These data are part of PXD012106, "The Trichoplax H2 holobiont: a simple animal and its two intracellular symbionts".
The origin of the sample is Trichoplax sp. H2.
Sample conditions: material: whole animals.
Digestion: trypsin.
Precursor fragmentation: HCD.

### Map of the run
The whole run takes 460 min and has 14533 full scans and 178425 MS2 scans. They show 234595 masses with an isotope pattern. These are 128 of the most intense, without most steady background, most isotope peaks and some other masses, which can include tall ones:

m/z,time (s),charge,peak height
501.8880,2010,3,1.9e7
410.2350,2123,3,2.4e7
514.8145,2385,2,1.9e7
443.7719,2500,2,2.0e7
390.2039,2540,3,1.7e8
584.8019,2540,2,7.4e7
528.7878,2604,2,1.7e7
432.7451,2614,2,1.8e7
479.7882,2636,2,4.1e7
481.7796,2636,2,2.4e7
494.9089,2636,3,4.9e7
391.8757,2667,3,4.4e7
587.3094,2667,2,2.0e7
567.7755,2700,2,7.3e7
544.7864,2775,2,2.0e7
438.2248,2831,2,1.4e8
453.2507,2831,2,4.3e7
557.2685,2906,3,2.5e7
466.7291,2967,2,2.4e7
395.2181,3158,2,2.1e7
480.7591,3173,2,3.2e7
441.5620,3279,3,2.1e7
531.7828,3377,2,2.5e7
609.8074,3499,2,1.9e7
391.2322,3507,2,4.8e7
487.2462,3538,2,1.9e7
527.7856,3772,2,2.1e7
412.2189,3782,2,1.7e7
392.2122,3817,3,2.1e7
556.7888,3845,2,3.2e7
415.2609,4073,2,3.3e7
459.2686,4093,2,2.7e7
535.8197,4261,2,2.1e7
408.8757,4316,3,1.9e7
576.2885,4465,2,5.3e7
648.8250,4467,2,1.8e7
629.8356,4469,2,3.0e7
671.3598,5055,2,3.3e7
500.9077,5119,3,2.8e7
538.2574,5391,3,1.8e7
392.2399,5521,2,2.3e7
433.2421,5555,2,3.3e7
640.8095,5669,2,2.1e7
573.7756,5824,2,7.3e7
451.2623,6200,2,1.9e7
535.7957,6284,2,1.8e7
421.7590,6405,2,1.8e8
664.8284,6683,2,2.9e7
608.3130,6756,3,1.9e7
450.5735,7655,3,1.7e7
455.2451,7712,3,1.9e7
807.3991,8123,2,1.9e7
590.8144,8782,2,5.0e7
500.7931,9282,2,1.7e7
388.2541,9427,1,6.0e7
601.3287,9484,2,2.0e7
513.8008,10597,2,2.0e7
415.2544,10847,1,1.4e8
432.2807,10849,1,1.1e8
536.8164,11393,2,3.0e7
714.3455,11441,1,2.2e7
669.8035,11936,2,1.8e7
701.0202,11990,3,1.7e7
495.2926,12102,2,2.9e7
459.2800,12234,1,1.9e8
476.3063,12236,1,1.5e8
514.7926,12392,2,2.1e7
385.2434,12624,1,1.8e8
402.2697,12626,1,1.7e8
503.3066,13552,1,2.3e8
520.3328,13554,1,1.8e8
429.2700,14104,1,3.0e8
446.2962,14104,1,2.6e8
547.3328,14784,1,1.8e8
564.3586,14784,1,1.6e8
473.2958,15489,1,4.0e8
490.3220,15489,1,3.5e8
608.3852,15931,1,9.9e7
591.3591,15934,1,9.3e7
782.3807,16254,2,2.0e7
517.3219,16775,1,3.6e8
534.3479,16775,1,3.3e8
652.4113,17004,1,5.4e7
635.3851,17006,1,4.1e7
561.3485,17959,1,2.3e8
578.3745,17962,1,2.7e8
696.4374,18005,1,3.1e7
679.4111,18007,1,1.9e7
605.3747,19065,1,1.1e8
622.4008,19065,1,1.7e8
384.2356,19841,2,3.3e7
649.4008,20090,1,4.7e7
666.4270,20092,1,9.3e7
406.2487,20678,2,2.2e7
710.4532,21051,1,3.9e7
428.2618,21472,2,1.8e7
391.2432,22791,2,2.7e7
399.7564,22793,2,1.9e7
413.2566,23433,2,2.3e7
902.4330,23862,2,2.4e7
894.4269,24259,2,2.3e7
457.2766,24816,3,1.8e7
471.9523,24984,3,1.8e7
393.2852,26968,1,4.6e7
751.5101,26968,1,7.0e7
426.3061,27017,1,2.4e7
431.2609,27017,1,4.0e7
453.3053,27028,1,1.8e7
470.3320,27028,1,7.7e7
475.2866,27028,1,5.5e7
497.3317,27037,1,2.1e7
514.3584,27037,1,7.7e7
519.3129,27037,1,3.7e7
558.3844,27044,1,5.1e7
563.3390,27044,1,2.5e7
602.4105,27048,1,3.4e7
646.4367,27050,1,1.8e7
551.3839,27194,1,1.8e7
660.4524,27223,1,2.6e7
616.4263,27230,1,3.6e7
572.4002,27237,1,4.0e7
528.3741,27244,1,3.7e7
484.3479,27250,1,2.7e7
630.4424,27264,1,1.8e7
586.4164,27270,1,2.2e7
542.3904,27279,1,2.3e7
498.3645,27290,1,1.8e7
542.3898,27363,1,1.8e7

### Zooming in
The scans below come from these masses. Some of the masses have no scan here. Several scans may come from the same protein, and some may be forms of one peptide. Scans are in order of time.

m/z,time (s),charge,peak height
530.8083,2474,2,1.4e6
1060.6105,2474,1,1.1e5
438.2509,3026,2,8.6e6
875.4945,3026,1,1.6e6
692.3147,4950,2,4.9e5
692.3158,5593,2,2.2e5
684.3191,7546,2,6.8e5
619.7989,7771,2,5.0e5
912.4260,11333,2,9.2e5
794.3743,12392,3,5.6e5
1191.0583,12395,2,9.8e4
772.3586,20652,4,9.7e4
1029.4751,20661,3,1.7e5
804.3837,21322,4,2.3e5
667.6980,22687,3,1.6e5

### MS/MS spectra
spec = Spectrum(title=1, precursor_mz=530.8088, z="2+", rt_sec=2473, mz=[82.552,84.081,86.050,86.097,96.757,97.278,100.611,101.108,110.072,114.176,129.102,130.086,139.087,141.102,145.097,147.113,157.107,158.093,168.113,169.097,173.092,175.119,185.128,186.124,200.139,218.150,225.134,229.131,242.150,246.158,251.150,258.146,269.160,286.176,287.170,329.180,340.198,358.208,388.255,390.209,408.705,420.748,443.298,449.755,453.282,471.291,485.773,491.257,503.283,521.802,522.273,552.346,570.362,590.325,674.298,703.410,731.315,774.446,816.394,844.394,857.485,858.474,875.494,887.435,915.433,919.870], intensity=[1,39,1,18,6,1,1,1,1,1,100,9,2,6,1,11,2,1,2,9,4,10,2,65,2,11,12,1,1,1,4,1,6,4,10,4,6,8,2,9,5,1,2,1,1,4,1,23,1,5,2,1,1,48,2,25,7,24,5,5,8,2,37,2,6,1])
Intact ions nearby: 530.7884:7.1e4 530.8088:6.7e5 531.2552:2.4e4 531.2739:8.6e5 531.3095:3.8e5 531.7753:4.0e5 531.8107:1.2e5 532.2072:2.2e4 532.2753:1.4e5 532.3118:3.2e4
Matched peaks: y1 +R (175.119), y2 +A (246.158), y4 +GS (390.209), y5 +T (491.257), y6 +V (590.325), y7 +I (703.410), y8 +A (774.446), y9 +T (875.494), b2 +GK (186.124), b3 +T (287.170), b4 +A (358.208), b5 +I (471.291), b6 +V (570.362), y1-H2O (157.107), y1-NH3 (158.093), y2-NH3 (229.131), y9-H2O (857.485), y9-NH3 (858.474), b2-H2O (168.113), b2-NH3 (169.097), b3-H2O (269.160), b4-H2O (340.198), b5-H2O (453.282), b6-H2O (552.346), a5 (443.298), p-H2O++ (521.802), internal-TA-CO (145.097), internal-TA (173.092), internal-AI (185.128), internal-VTG (258.146), internal-TAI (286.176), imm K-NH3 (84.081), imm L/I (86.097), imm K (101.108)
Possible peptides:
1. GKTAIVTGSAR	0.99

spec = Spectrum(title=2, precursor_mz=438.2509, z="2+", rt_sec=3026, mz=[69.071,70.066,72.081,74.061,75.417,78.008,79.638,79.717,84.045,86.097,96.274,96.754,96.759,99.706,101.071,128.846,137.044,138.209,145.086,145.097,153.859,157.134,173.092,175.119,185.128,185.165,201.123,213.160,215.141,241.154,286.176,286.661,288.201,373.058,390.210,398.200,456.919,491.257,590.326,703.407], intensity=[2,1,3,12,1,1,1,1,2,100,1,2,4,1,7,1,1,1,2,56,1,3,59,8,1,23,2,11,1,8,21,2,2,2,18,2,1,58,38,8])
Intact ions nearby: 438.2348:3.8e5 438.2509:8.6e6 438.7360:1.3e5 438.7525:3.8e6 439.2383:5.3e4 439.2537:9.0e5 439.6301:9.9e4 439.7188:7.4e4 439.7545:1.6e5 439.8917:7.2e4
Compared with scan 1, the neutral mass is about 185.12 Da lighter. Recurring here: scan 1's y1, y4, y5, y6 and y7. Moved by the same mass: scan 1's b4 to 173.092 (b2 here), b5 to 286.176 (b3 here).
Matched peaks: y1 +R (175.119), y4 +GSA (390.210), y5 +T (491.257), y6 +V (590.326), y7 +I (703.407), b2 +TA (173.092), b3 +I (286.176), y6-H2O++ (286.661), a1 (74.061), a2 (145.097), internal-AI-CO (157.134), internal-AI (185.128), internal-IV-CO (185.165), internal-VT (201.123), internal-IV (213.160), imm V (72.081), imm L/I (86.097)
Possible peptides:
1. TAIVTGSAR	0.99

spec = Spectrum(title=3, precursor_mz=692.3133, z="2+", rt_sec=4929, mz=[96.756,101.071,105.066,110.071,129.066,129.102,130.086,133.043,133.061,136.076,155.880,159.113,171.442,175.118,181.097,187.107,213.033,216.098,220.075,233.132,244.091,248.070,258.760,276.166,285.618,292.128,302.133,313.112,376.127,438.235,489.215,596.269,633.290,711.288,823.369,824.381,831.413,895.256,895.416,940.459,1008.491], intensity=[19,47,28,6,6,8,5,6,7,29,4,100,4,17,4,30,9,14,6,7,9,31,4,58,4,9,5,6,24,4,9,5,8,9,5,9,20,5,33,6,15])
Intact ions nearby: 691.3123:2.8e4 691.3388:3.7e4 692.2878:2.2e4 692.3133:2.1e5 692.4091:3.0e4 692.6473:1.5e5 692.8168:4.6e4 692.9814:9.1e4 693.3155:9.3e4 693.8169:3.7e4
Matched peaks: y5 (596.269), y6 +D (711.288), y7 +L (824.381), y8 +A (895.416), y9 +L (1008.491), b2 +SC(cam) (248.070), b3 +Q (376.127), b4 +L (489.215), y1-H2O (129.102), y1-NH3 (130.086), y8-CH4SO (831.413), a2 (220.075), imm Q (101.071), imm C(cam) (133.043)
Possible peptides:
1. SC(cam)QLALDNM(ox)STK	0.99

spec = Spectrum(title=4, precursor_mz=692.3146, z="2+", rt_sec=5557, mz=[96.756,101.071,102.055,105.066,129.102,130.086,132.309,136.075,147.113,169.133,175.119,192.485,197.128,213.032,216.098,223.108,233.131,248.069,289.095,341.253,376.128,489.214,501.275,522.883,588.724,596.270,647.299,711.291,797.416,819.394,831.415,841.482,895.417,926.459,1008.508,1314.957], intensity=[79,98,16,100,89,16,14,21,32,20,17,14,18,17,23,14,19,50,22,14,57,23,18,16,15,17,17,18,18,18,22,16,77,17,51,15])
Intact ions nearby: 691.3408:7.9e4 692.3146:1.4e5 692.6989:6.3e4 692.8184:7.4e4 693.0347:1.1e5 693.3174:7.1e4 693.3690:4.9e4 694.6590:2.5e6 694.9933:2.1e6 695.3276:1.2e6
The same precursor as scan 3, but 10 min later. The peaks in common include scan 3's b2, b3, b4, y5, y6, y8 and y9.
Matched peaks: y1 +K (147.113), y5 (596.270), y6 +D (711.291), y8 +AL (895.417), y9 +L (1008.508), b2 +SC(cam) (248.069), b3 +Q (376.128), b4 +L (489.214), y1-H2O (129.102), y1-NH3 (130.086), y6-CH4SO (647.299), y8-CH4SO (831.415), imm Q (101.071)
Possible peptides:
1. SC(cam)QLALDNM(ox)STK	0.99

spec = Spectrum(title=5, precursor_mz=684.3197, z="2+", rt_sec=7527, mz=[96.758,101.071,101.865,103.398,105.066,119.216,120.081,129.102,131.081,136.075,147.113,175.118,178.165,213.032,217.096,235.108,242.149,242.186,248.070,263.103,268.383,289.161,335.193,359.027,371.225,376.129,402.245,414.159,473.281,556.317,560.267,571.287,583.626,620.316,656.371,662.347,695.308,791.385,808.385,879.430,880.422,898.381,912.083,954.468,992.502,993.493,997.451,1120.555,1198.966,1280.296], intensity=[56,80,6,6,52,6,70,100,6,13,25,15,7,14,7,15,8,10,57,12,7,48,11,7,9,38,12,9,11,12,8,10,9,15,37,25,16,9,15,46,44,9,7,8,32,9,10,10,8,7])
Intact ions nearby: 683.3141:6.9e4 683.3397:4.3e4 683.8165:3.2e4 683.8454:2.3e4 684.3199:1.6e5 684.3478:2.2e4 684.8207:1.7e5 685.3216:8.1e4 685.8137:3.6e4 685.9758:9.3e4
Against scan 3, the neutral mass is about 15.99 Da lighter. Recurring here: that scan's b2 and b3. Moved by the same mass: that scan's y6 to 695.308, y7 to 808.385, y8 to 879.430, y9 to 992.502.
Matched peaks: y1 +K (147.113), y3 +ST (335.193), y6 +DNM (695.308), y7 +L (808.385), y8 +A (879.430), y9 +L (992.502), y10 +Q (1120.555), b2 +SC(cam) (248.070), b3 +Q (376.129), y1-H2O (129.102), imm Q (101.071)
Possible peptides:
1. SC(cam)QLALDNMSTK	0.99

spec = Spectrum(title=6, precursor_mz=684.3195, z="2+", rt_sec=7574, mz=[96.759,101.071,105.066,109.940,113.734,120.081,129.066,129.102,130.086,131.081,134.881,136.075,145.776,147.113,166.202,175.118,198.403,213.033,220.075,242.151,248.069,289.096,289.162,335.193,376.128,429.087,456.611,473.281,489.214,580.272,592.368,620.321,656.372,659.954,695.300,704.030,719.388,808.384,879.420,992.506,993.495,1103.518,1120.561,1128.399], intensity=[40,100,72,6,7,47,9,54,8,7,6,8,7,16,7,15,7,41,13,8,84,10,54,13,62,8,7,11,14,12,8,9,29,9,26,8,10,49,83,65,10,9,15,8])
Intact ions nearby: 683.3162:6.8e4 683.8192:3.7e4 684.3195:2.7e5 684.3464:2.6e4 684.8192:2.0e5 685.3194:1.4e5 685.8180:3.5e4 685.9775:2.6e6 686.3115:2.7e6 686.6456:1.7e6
The same precursor as scan 5. Recurring here: scan 5's b3, y1, y3, y6, y7, y8, y9 and y10.
Matched peaks: y1 +K (147.113), y3 +ST (335.193), y5 +NM (580.272), y6 +D (695.300), y7 +L (808.384), y8 +A (879.420), y9 +L (992.506), y10 +Q (1120.561), b2 +SC(cam) (248.069), b3 +Q (376.128), b4 +L (489.214), y1-H2O (129.102), y1-NH3 (130.086), a2 (220.075), internal-QL (242.151), internal-C(cam)Q (289.096), imm Q (101.071)
Possible peptides:
1. SC(cam)QLALDNMSTK	0.99

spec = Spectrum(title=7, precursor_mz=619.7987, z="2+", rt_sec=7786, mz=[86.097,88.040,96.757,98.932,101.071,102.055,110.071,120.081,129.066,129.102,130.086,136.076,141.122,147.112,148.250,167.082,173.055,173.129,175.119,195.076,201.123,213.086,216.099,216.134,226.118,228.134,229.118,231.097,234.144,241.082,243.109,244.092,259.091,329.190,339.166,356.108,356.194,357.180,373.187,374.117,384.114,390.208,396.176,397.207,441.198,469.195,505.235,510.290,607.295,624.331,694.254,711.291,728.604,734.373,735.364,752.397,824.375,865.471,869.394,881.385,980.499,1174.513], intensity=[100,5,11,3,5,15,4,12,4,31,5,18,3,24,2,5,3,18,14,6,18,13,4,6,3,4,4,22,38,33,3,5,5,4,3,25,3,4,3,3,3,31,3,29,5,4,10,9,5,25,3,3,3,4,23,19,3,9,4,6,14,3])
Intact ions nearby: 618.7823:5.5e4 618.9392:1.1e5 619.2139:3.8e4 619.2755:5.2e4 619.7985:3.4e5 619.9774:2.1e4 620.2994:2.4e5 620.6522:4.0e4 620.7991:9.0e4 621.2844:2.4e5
Matched peaks: y1 +K (147.112), y2 +S (234.144), y3 +Y (397.207), y4 +L (510.290), y5 +N (624.331), y6 +Q (752.397), y7 +L (865.471), y8 +D (980.499), b2 +EE (259.091), b3 +D (374.117), y1-H2O (129.102), y1-NH3 (130.086), y2-H2O (216.134), y6-H2O (734.373), y6-NH3 (735.364), b2-H2O (241.082), b3-H2O (356.108), b4-H2O (469.195), b6-H2O (711.291), b7-H2O (824.375), a1 (102.055), a2 (231.097), internal-DL-CO (201.123), internal-NL (228.134), internal-DL (229.118), internal-QN (243.109), internal-LQN (356.194), imm L/I (86.097), imm D (88.040), imm Q (101.071), imm Y (136.076)
Possible peptides:
1. EEDLQNLYSK	0.99

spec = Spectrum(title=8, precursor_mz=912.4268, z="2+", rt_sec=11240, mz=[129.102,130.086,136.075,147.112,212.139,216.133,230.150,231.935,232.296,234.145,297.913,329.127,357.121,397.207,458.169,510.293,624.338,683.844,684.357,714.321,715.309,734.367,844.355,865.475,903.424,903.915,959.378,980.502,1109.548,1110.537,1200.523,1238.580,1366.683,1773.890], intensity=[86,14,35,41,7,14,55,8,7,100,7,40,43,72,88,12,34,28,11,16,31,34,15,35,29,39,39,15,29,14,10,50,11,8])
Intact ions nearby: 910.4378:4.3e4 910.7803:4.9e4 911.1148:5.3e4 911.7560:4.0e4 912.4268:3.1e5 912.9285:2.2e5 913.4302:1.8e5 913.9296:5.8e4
Compared with scan 7, the neutral mass is about 585.26 Da heavier. Recurring here: scan 7's y1, y2, y3, y4, y5, y7 and y8. Moved by the same mass: that scan's b2 to 844.355 (b7 here), b3 to 959.378 (b8 here).
Matched peaks: y1 +K (147.112), y2 +S (234.145), y3 +Y (397.207), y4 +L (510.293), y5 +N (624.338), y7 +LQ (865.475), y8 +D (980.502), y9 +E (1109.548), y10 +E (1238.580), y11 +K (1366.683), y11++ (683.844), y12++ +T (734.367), b3 +C(cam)N(-nh3)V (357.121), b4 +T (458.169), b6 +KE (715.309), b7 +E (844.355), b8 +D (959.378), b10 +LQ (1200.523), b12++ +NL (714.321), y1-H2O (129.102), y1-NH3 (130.086), y2-H2O (216.133), a3 (329.127), p-H2O++ (903.424), p-NH3++ (903.915), internal-TK-H2O (212.139), internal-TK (230.150), imm Y (136.075)
Possible peptides:
1. C(cam)N(-nh3)VTKEEDLQNLYSK	0.75

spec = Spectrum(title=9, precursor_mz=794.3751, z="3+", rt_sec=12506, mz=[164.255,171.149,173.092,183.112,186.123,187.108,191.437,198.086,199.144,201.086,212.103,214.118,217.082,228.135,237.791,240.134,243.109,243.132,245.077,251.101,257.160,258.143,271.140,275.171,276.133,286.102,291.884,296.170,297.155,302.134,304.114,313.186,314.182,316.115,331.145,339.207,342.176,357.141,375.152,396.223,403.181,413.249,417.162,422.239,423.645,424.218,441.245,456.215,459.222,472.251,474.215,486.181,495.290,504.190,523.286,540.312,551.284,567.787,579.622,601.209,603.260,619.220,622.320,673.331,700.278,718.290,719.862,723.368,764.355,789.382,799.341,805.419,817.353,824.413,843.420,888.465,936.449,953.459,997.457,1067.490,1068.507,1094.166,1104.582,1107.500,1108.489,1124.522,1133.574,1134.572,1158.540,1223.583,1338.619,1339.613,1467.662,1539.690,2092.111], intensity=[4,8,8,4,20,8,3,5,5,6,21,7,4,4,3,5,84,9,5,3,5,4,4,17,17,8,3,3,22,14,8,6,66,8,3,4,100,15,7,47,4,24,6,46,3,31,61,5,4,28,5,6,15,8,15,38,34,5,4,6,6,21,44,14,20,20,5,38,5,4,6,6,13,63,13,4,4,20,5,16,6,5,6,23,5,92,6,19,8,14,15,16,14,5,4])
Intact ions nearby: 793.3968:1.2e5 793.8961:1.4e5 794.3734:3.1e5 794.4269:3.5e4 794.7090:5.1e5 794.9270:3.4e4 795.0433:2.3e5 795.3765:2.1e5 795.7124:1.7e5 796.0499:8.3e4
Matched peaks: y2 +QK (275.171), y3 +F (422.239), y4 +E (551.284), y5 +A (622.320), y6 +T (723.368), y7 +T (824.413), y8 +E (953.459), y9 +N (1067.490), y10 +G (1124.522), y11 +V (1223.583), y12 +D (1338.619), y13 +E (1467.662), b3 +GAN (243.109), b4 +V (342.176), b5 +V (441.245), b6 +V (540.312), b9 +SDT (843.420), b12 +AED (1158.540), y2-H2O (257.160), y2-NH3 (258.143), y10-NH3 (1107.500), b5-NH3 (424.218), b6-NH3 (523.286), b16-H2O (1539.690), a4 (314.182), a5 (413.249), internal-VV-CO (171.149), internal-TA (173.092), internal-NV-CO (186.123), internal-VS (187.108), internal-VV (199.144), internal-AE (201.086), internal-NV (214.118), internal-DT (217.082), internal-ED (245.077), internal-VGN (271.140), internal-FQ (276.133), internal-SDT-H2O (286.102), internal-VSD (302.134), internal-SDT (304.114), internal-NVV (313.186), internal-AED (316.115), internal-SDTA (375.152), internal-VSDT (403.181), internal-DTAE (417.162), y12 iso1 (1339.613)
Possible peptides:
1. GANVVVSDTAEDVGNETTAEFQK	0.99

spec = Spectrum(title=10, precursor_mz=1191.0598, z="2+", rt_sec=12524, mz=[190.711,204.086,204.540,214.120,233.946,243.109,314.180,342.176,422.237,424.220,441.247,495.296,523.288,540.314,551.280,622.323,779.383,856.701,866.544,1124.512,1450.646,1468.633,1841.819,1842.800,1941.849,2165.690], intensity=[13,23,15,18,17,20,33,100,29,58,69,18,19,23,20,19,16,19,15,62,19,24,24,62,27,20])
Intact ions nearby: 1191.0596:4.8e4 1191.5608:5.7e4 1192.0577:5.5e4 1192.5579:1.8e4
The same neutral mass as scan 9, at another charge and at about the same time. Shared peaks include that scan's b3, b4, b5, b6, y3, y4, y5 and y10.
Matched peaks: y3 +FQK (422.237), y4 +E (551.280), y5 +A (622.323), y10 (1124.512), y17 (1841.819), b3 +GAN (243.109), b4 +V (342.176), b5 +V (441.247), b6 +V (540.314), y13-NH3 (1450.646), b5-NH3 (424.220), b6-NH3 (523.288), b20-H2O (1941.849), a4 (314.180), internal-NV (214.120)
Possible peptides:
1. GANVVVSDTAEDVGNETTAEFQK	0.90

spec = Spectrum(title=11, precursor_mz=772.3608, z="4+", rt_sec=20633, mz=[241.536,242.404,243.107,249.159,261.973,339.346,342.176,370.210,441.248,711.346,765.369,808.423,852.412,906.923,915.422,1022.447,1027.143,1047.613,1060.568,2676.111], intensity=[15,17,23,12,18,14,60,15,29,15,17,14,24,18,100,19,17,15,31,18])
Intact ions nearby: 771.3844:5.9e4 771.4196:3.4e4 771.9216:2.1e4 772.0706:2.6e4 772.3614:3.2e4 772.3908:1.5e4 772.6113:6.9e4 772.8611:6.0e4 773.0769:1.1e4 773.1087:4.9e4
Relative to scan 10, this peptide measures about 705.31 Da heavier. Shared peaks include scan 10's b3, b4 and b5.
Matched peaks: y7 (852.412), y13++ (765.369), y16++ +GNE (915.422), y18++ +DV (1022.447), b3 +GAN (243.107), b4 +V (342.176), b5 +V (441.248), y16-NH3++ (906.923)
Possible peptides:
1. GANVVVSDTAEDVGNETTAEFQKEFGESR	0.90

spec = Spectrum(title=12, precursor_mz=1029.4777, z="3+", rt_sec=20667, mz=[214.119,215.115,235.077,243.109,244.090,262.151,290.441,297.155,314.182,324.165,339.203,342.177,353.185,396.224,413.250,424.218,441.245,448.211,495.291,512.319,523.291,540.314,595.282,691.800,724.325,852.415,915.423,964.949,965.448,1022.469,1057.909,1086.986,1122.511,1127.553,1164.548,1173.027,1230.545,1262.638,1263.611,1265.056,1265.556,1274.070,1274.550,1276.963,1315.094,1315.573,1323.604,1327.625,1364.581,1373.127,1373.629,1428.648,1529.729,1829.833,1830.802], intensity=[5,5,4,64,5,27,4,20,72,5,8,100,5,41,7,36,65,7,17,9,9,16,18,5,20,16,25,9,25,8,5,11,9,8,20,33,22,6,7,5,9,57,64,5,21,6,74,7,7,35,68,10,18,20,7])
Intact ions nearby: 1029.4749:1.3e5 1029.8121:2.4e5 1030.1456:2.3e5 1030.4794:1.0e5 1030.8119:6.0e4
The same neutral mass as scan 11, in a different charge state. Shared peaks include scan 11's b3, b4, b5, y7, y16++ and y18++.
Matched peaks: y2 +SR (262.151), y4 +GE (448.211), y5 +F (595.282), y6 +E (724.325), y7 +K (852.415), y9 +FQ (1127.553), y11 +AE (1327.625), y13 +TT (1529.729), y16 +GNE (1829.833), y16++ (915.423), y17++ +V (964.949), y18++ +D (1022.469), y19++ +E (1086.986), y20++ +A (1122.511), y21++ +T (1173.027), y22++ +D (1230.545), y23++ +S (1274.070), y24++ +V (1323.604), y25++ +V (1373.127), b3 +GAN (243.109), b4 +V (342.177), b5 +V (441.245), b6 +V (540.314), b15 (1428.648), y23-H2O++ (1265.056), y23-NH3++ (1265.556), y24-NH3++ (1315.094), b4-H2O (324.165), b5-NH3 (424.218), b6-NH3 (523.291), a3 (215.115), a4 (314.182), a5 (413.250), a6 (512.319), internal-NV (214.119), y25++ iso1 (1373.629)
Possible peptides:
1. GANVVVSDTAEDVGNETTAEFQKEFGESR	0.99

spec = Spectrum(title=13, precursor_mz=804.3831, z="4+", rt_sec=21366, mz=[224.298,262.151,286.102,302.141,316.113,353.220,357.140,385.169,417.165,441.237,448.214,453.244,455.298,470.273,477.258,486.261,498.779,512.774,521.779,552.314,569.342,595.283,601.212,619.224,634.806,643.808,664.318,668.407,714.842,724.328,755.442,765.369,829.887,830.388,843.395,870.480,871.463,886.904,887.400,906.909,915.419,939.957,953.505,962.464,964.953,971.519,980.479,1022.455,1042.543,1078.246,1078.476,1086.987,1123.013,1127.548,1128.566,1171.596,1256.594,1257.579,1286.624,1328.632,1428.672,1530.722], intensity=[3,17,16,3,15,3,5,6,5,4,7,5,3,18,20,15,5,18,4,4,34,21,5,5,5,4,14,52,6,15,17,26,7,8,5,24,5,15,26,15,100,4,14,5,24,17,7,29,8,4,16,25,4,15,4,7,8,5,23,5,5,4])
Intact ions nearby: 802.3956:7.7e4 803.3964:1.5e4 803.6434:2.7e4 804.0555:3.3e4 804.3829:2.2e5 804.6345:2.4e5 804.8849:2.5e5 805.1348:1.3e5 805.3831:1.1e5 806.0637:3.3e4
Compared with scan 11, this peptide measures about 128.09 Da heavier. Shared peaks include that scan's y13++, y16++ and y18++. Shifted by that mass: scan 11's b4 to 470.273 (b5 here), b5 to 569.342 (b6 here), y7 to 980.479 (y8 here).
Matched peaks: y2 +SR (262.151), y4 +GE (448.214), y5 +F (595.283), y6 +E (724.328), y8 +QK (980.479), y9 +F (1127.548), y10 +E (1256.594), y11++ +A (664.318), y12 +T (1428.672), y12++ (714.842), y13++ +T (765.369), y14++ +E (829.887), y15++ +N (886.904), y16++ +G (915.419), y17++ +V (964.953), y18++ +D (1022.455), y19++ +E (1086.987), b5 (470.273), b6 +V (569.342), b7 +V (668.407), b8 +S (755.442), b10 +DT (971.519), b10++ (486.261), b11 +A (1042.543), b11++ (521.779), b12 +E (1171.596), b13 +D (1286.624), b13++ (643.808), b17++ (843.395), y8-H2O (962.464), y16-NH3++ (906.909), y19-NH3++ (1078.476), b5-NH3 (453.244), b6-NH3 (552.314), b10-H2O (953.505), b10-H2O++ (477.258), b11-H2O++ (512.774), b13-H2O++ (634.806), internal-AED (316.113), y14++ iso1 (830.388), y15++ iso1 (887.400)
Possible peptides:
1. KGANVVVSDTAEDVGNETTAEFQKEFGESR	0.99

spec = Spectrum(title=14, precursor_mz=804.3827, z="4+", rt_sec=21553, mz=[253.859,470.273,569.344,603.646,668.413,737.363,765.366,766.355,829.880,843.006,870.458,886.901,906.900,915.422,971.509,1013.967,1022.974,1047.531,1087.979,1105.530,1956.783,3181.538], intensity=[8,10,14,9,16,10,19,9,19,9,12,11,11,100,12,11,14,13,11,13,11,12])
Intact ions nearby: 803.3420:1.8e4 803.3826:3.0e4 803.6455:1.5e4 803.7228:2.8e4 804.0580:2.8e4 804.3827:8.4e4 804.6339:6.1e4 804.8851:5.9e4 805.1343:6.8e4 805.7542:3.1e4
The same precursor as scan 13, but 3 min later. Recurring here: scan 13's b5, b6, b7, b10, y13++, y14++, y15++ and y16++.
Matched peaks: y13++ (765.366), y14++ +E (829.880), y15++ +N (886.901), y16++ +G (915.422), b5 (470.273), b6 +V (569.344), b7 +V (668.413), b9 +SD (870.458), b10 +T (971.509), y16-NH3++ (906.900), y18-NH3++ (1013.967)
Possible peptides:
1. KGANVVVSDTAEDVGNETTAEFQKEFGESR	0.90

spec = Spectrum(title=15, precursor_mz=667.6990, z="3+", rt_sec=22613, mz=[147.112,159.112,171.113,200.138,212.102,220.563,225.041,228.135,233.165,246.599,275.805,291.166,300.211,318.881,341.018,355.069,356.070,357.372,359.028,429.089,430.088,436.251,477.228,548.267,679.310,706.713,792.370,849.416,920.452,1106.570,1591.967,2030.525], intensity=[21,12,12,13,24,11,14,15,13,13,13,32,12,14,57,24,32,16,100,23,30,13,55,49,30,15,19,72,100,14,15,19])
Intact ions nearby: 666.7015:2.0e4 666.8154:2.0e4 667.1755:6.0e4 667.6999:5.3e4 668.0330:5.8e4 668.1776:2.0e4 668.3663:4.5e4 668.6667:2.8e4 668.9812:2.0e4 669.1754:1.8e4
Matched peaks: y1 +K (147.112), y3 +GS (291.166), y5 +GE (477.228), y6 +A (548.267), y7 +M (679.310), y9 +GL (849.416), y10 +A (920.452), y12 +SV (1106.570), internal-VA (171.113), internal-NL-CO (200.138), internal-NL (228.135)
Possible peptides:
1. GKGGVVVNLASVAGLMAGEGSK	0.90

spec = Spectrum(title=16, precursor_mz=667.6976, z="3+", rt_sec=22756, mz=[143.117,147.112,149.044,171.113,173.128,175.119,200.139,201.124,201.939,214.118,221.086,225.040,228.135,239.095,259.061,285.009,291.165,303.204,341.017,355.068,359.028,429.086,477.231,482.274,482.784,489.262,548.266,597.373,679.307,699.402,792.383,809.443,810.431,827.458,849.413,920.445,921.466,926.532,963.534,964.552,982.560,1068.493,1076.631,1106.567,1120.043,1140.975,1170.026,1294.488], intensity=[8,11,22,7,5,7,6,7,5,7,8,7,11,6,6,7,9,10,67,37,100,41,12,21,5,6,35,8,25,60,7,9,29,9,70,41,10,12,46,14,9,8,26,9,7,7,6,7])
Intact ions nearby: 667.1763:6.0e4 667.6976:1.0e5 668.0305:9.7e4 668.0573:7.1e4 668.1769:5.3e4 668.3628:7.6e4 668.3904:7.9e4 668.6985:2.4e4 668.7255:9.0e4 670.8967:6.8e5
The same precursor as scan 15, but 2 min later. Shared peaks include scan 15's y1, y3, y5, y6, y7, y9, y10 and y12.
Matched peaks: y1 +K (147.112), y3 +GS (291.165), y5 +GE (477.231), y6 +A (548.266), y7 +M (679.307), y8 +L (792.383), y9 +G (849.413), y10 +A (920.445), y12 +SV (1106.567), b7 (597.373), b11 (982.560), y21-H2O++ (963.534), b11-H2O (964.552), b11-H2O++ (482.784), internal-GGV (214.118), internal-VAG (228.135)
Possible peptides:
1. GKGGVVVNLASVAGLMAGEGSK	0.99

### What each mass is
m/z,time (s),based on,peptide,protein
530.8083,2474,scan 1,GKTAIVTGSAR,15-hydroxyprostaglandin dehydrogenase [NAD(+)] (B3RVY5)
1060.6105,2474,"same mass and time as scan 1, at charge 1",GKTAIVTGSAR,15-hydroxyprostaglandin dehydrogenase [NAD(+)] (B3RVY5)
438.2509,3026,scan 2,TAIVTGSAR,15-hydroxyprostaglandin dehydrogenase [NAD(+)] (B3RVY5)
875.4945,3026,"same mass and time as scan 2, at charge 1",TAIVTGSAR,15-hydroxyprostaglandin dehydrogenase [NAD(+)] (B3RVY5)
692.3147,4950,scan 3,SC(cam)QLALDNM(ox)STK,15-hydroxyprostaglandin dehydrogenase [NAD(+)] (B3RVY5)
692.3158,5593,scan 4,SC(cam)QLALDNM(ox)STK,15-hydroxyprostaglandin dehydrogenase [NAD(+)] (B3RVY5)
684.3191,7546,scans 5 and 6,SC(cam)QLALDNMSTK,15-hydroxyprostaglandin dehydrogenase [NAD(+)] (B3RVY5)
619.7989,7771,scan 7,EEDLQNLYSK,15-hydroxyprostaglandin dehydrogenase [NAD(+)] (B3RVY5)
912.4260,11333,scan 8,C(cam)N(-nh3)VTKEEDLQNLYSK (uncertain),"15-hydroxyprostaglandin dehydrogenase [NAD(+)] (B3RVY5), if the peptide is right"
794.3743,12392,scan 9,GANVVVSDTAEDVGNETTAEFQK,15-hydroxyprostaglandin dehydrogenase [NAD(+)] (B3RVY5)
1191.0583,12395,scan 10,GANVVVSDTAEDVGNETTAEFQK,15-hydroxyprostaglandin dehydrogenase [NAD(+)] (B3RVY5)
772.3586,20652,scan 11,GANVVVSDTAEDVGNETTAEFQKEFGESR,15-hydroxyprostaglandin dehydrogenase [NAD(+)] (B3RVY5)
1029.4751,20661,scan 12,GANVVVSDTAEDVGNETTAEFQKEFGESR,15-hydroxyprostaglandin dehydrogenase [NAD(+)] (B3RVY5)
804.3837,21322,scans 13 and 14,KGANVVVSDTAEDVGNETTAEFQKEFGESR,15-hydroxyprostaglandin dehydrogenase [NAD(+)] (B3RVY5)
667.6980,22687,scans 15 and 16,GKGGVVVNLASVAGLMAGEGSK,15-hydroxyprostaglandin dehydrogenase [NAD(+)] (B3RVY5)

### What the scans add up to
- Scans 1, 2, 3, 4, 5, 6, 7, 9, 10, 11, 12, 13, 14, 15 and 16: 8 peptides of 15-hydroxyprostaglandin dehydrogenase [NAD(+)] (TRIADDRAFT_37607, B3RVY5, Trichoplax adhaerens). These scans cover residues 7-17, 30-59, 70-79, 116-127 and 130-151 of its 257 residues. Scan 8 may belong here too.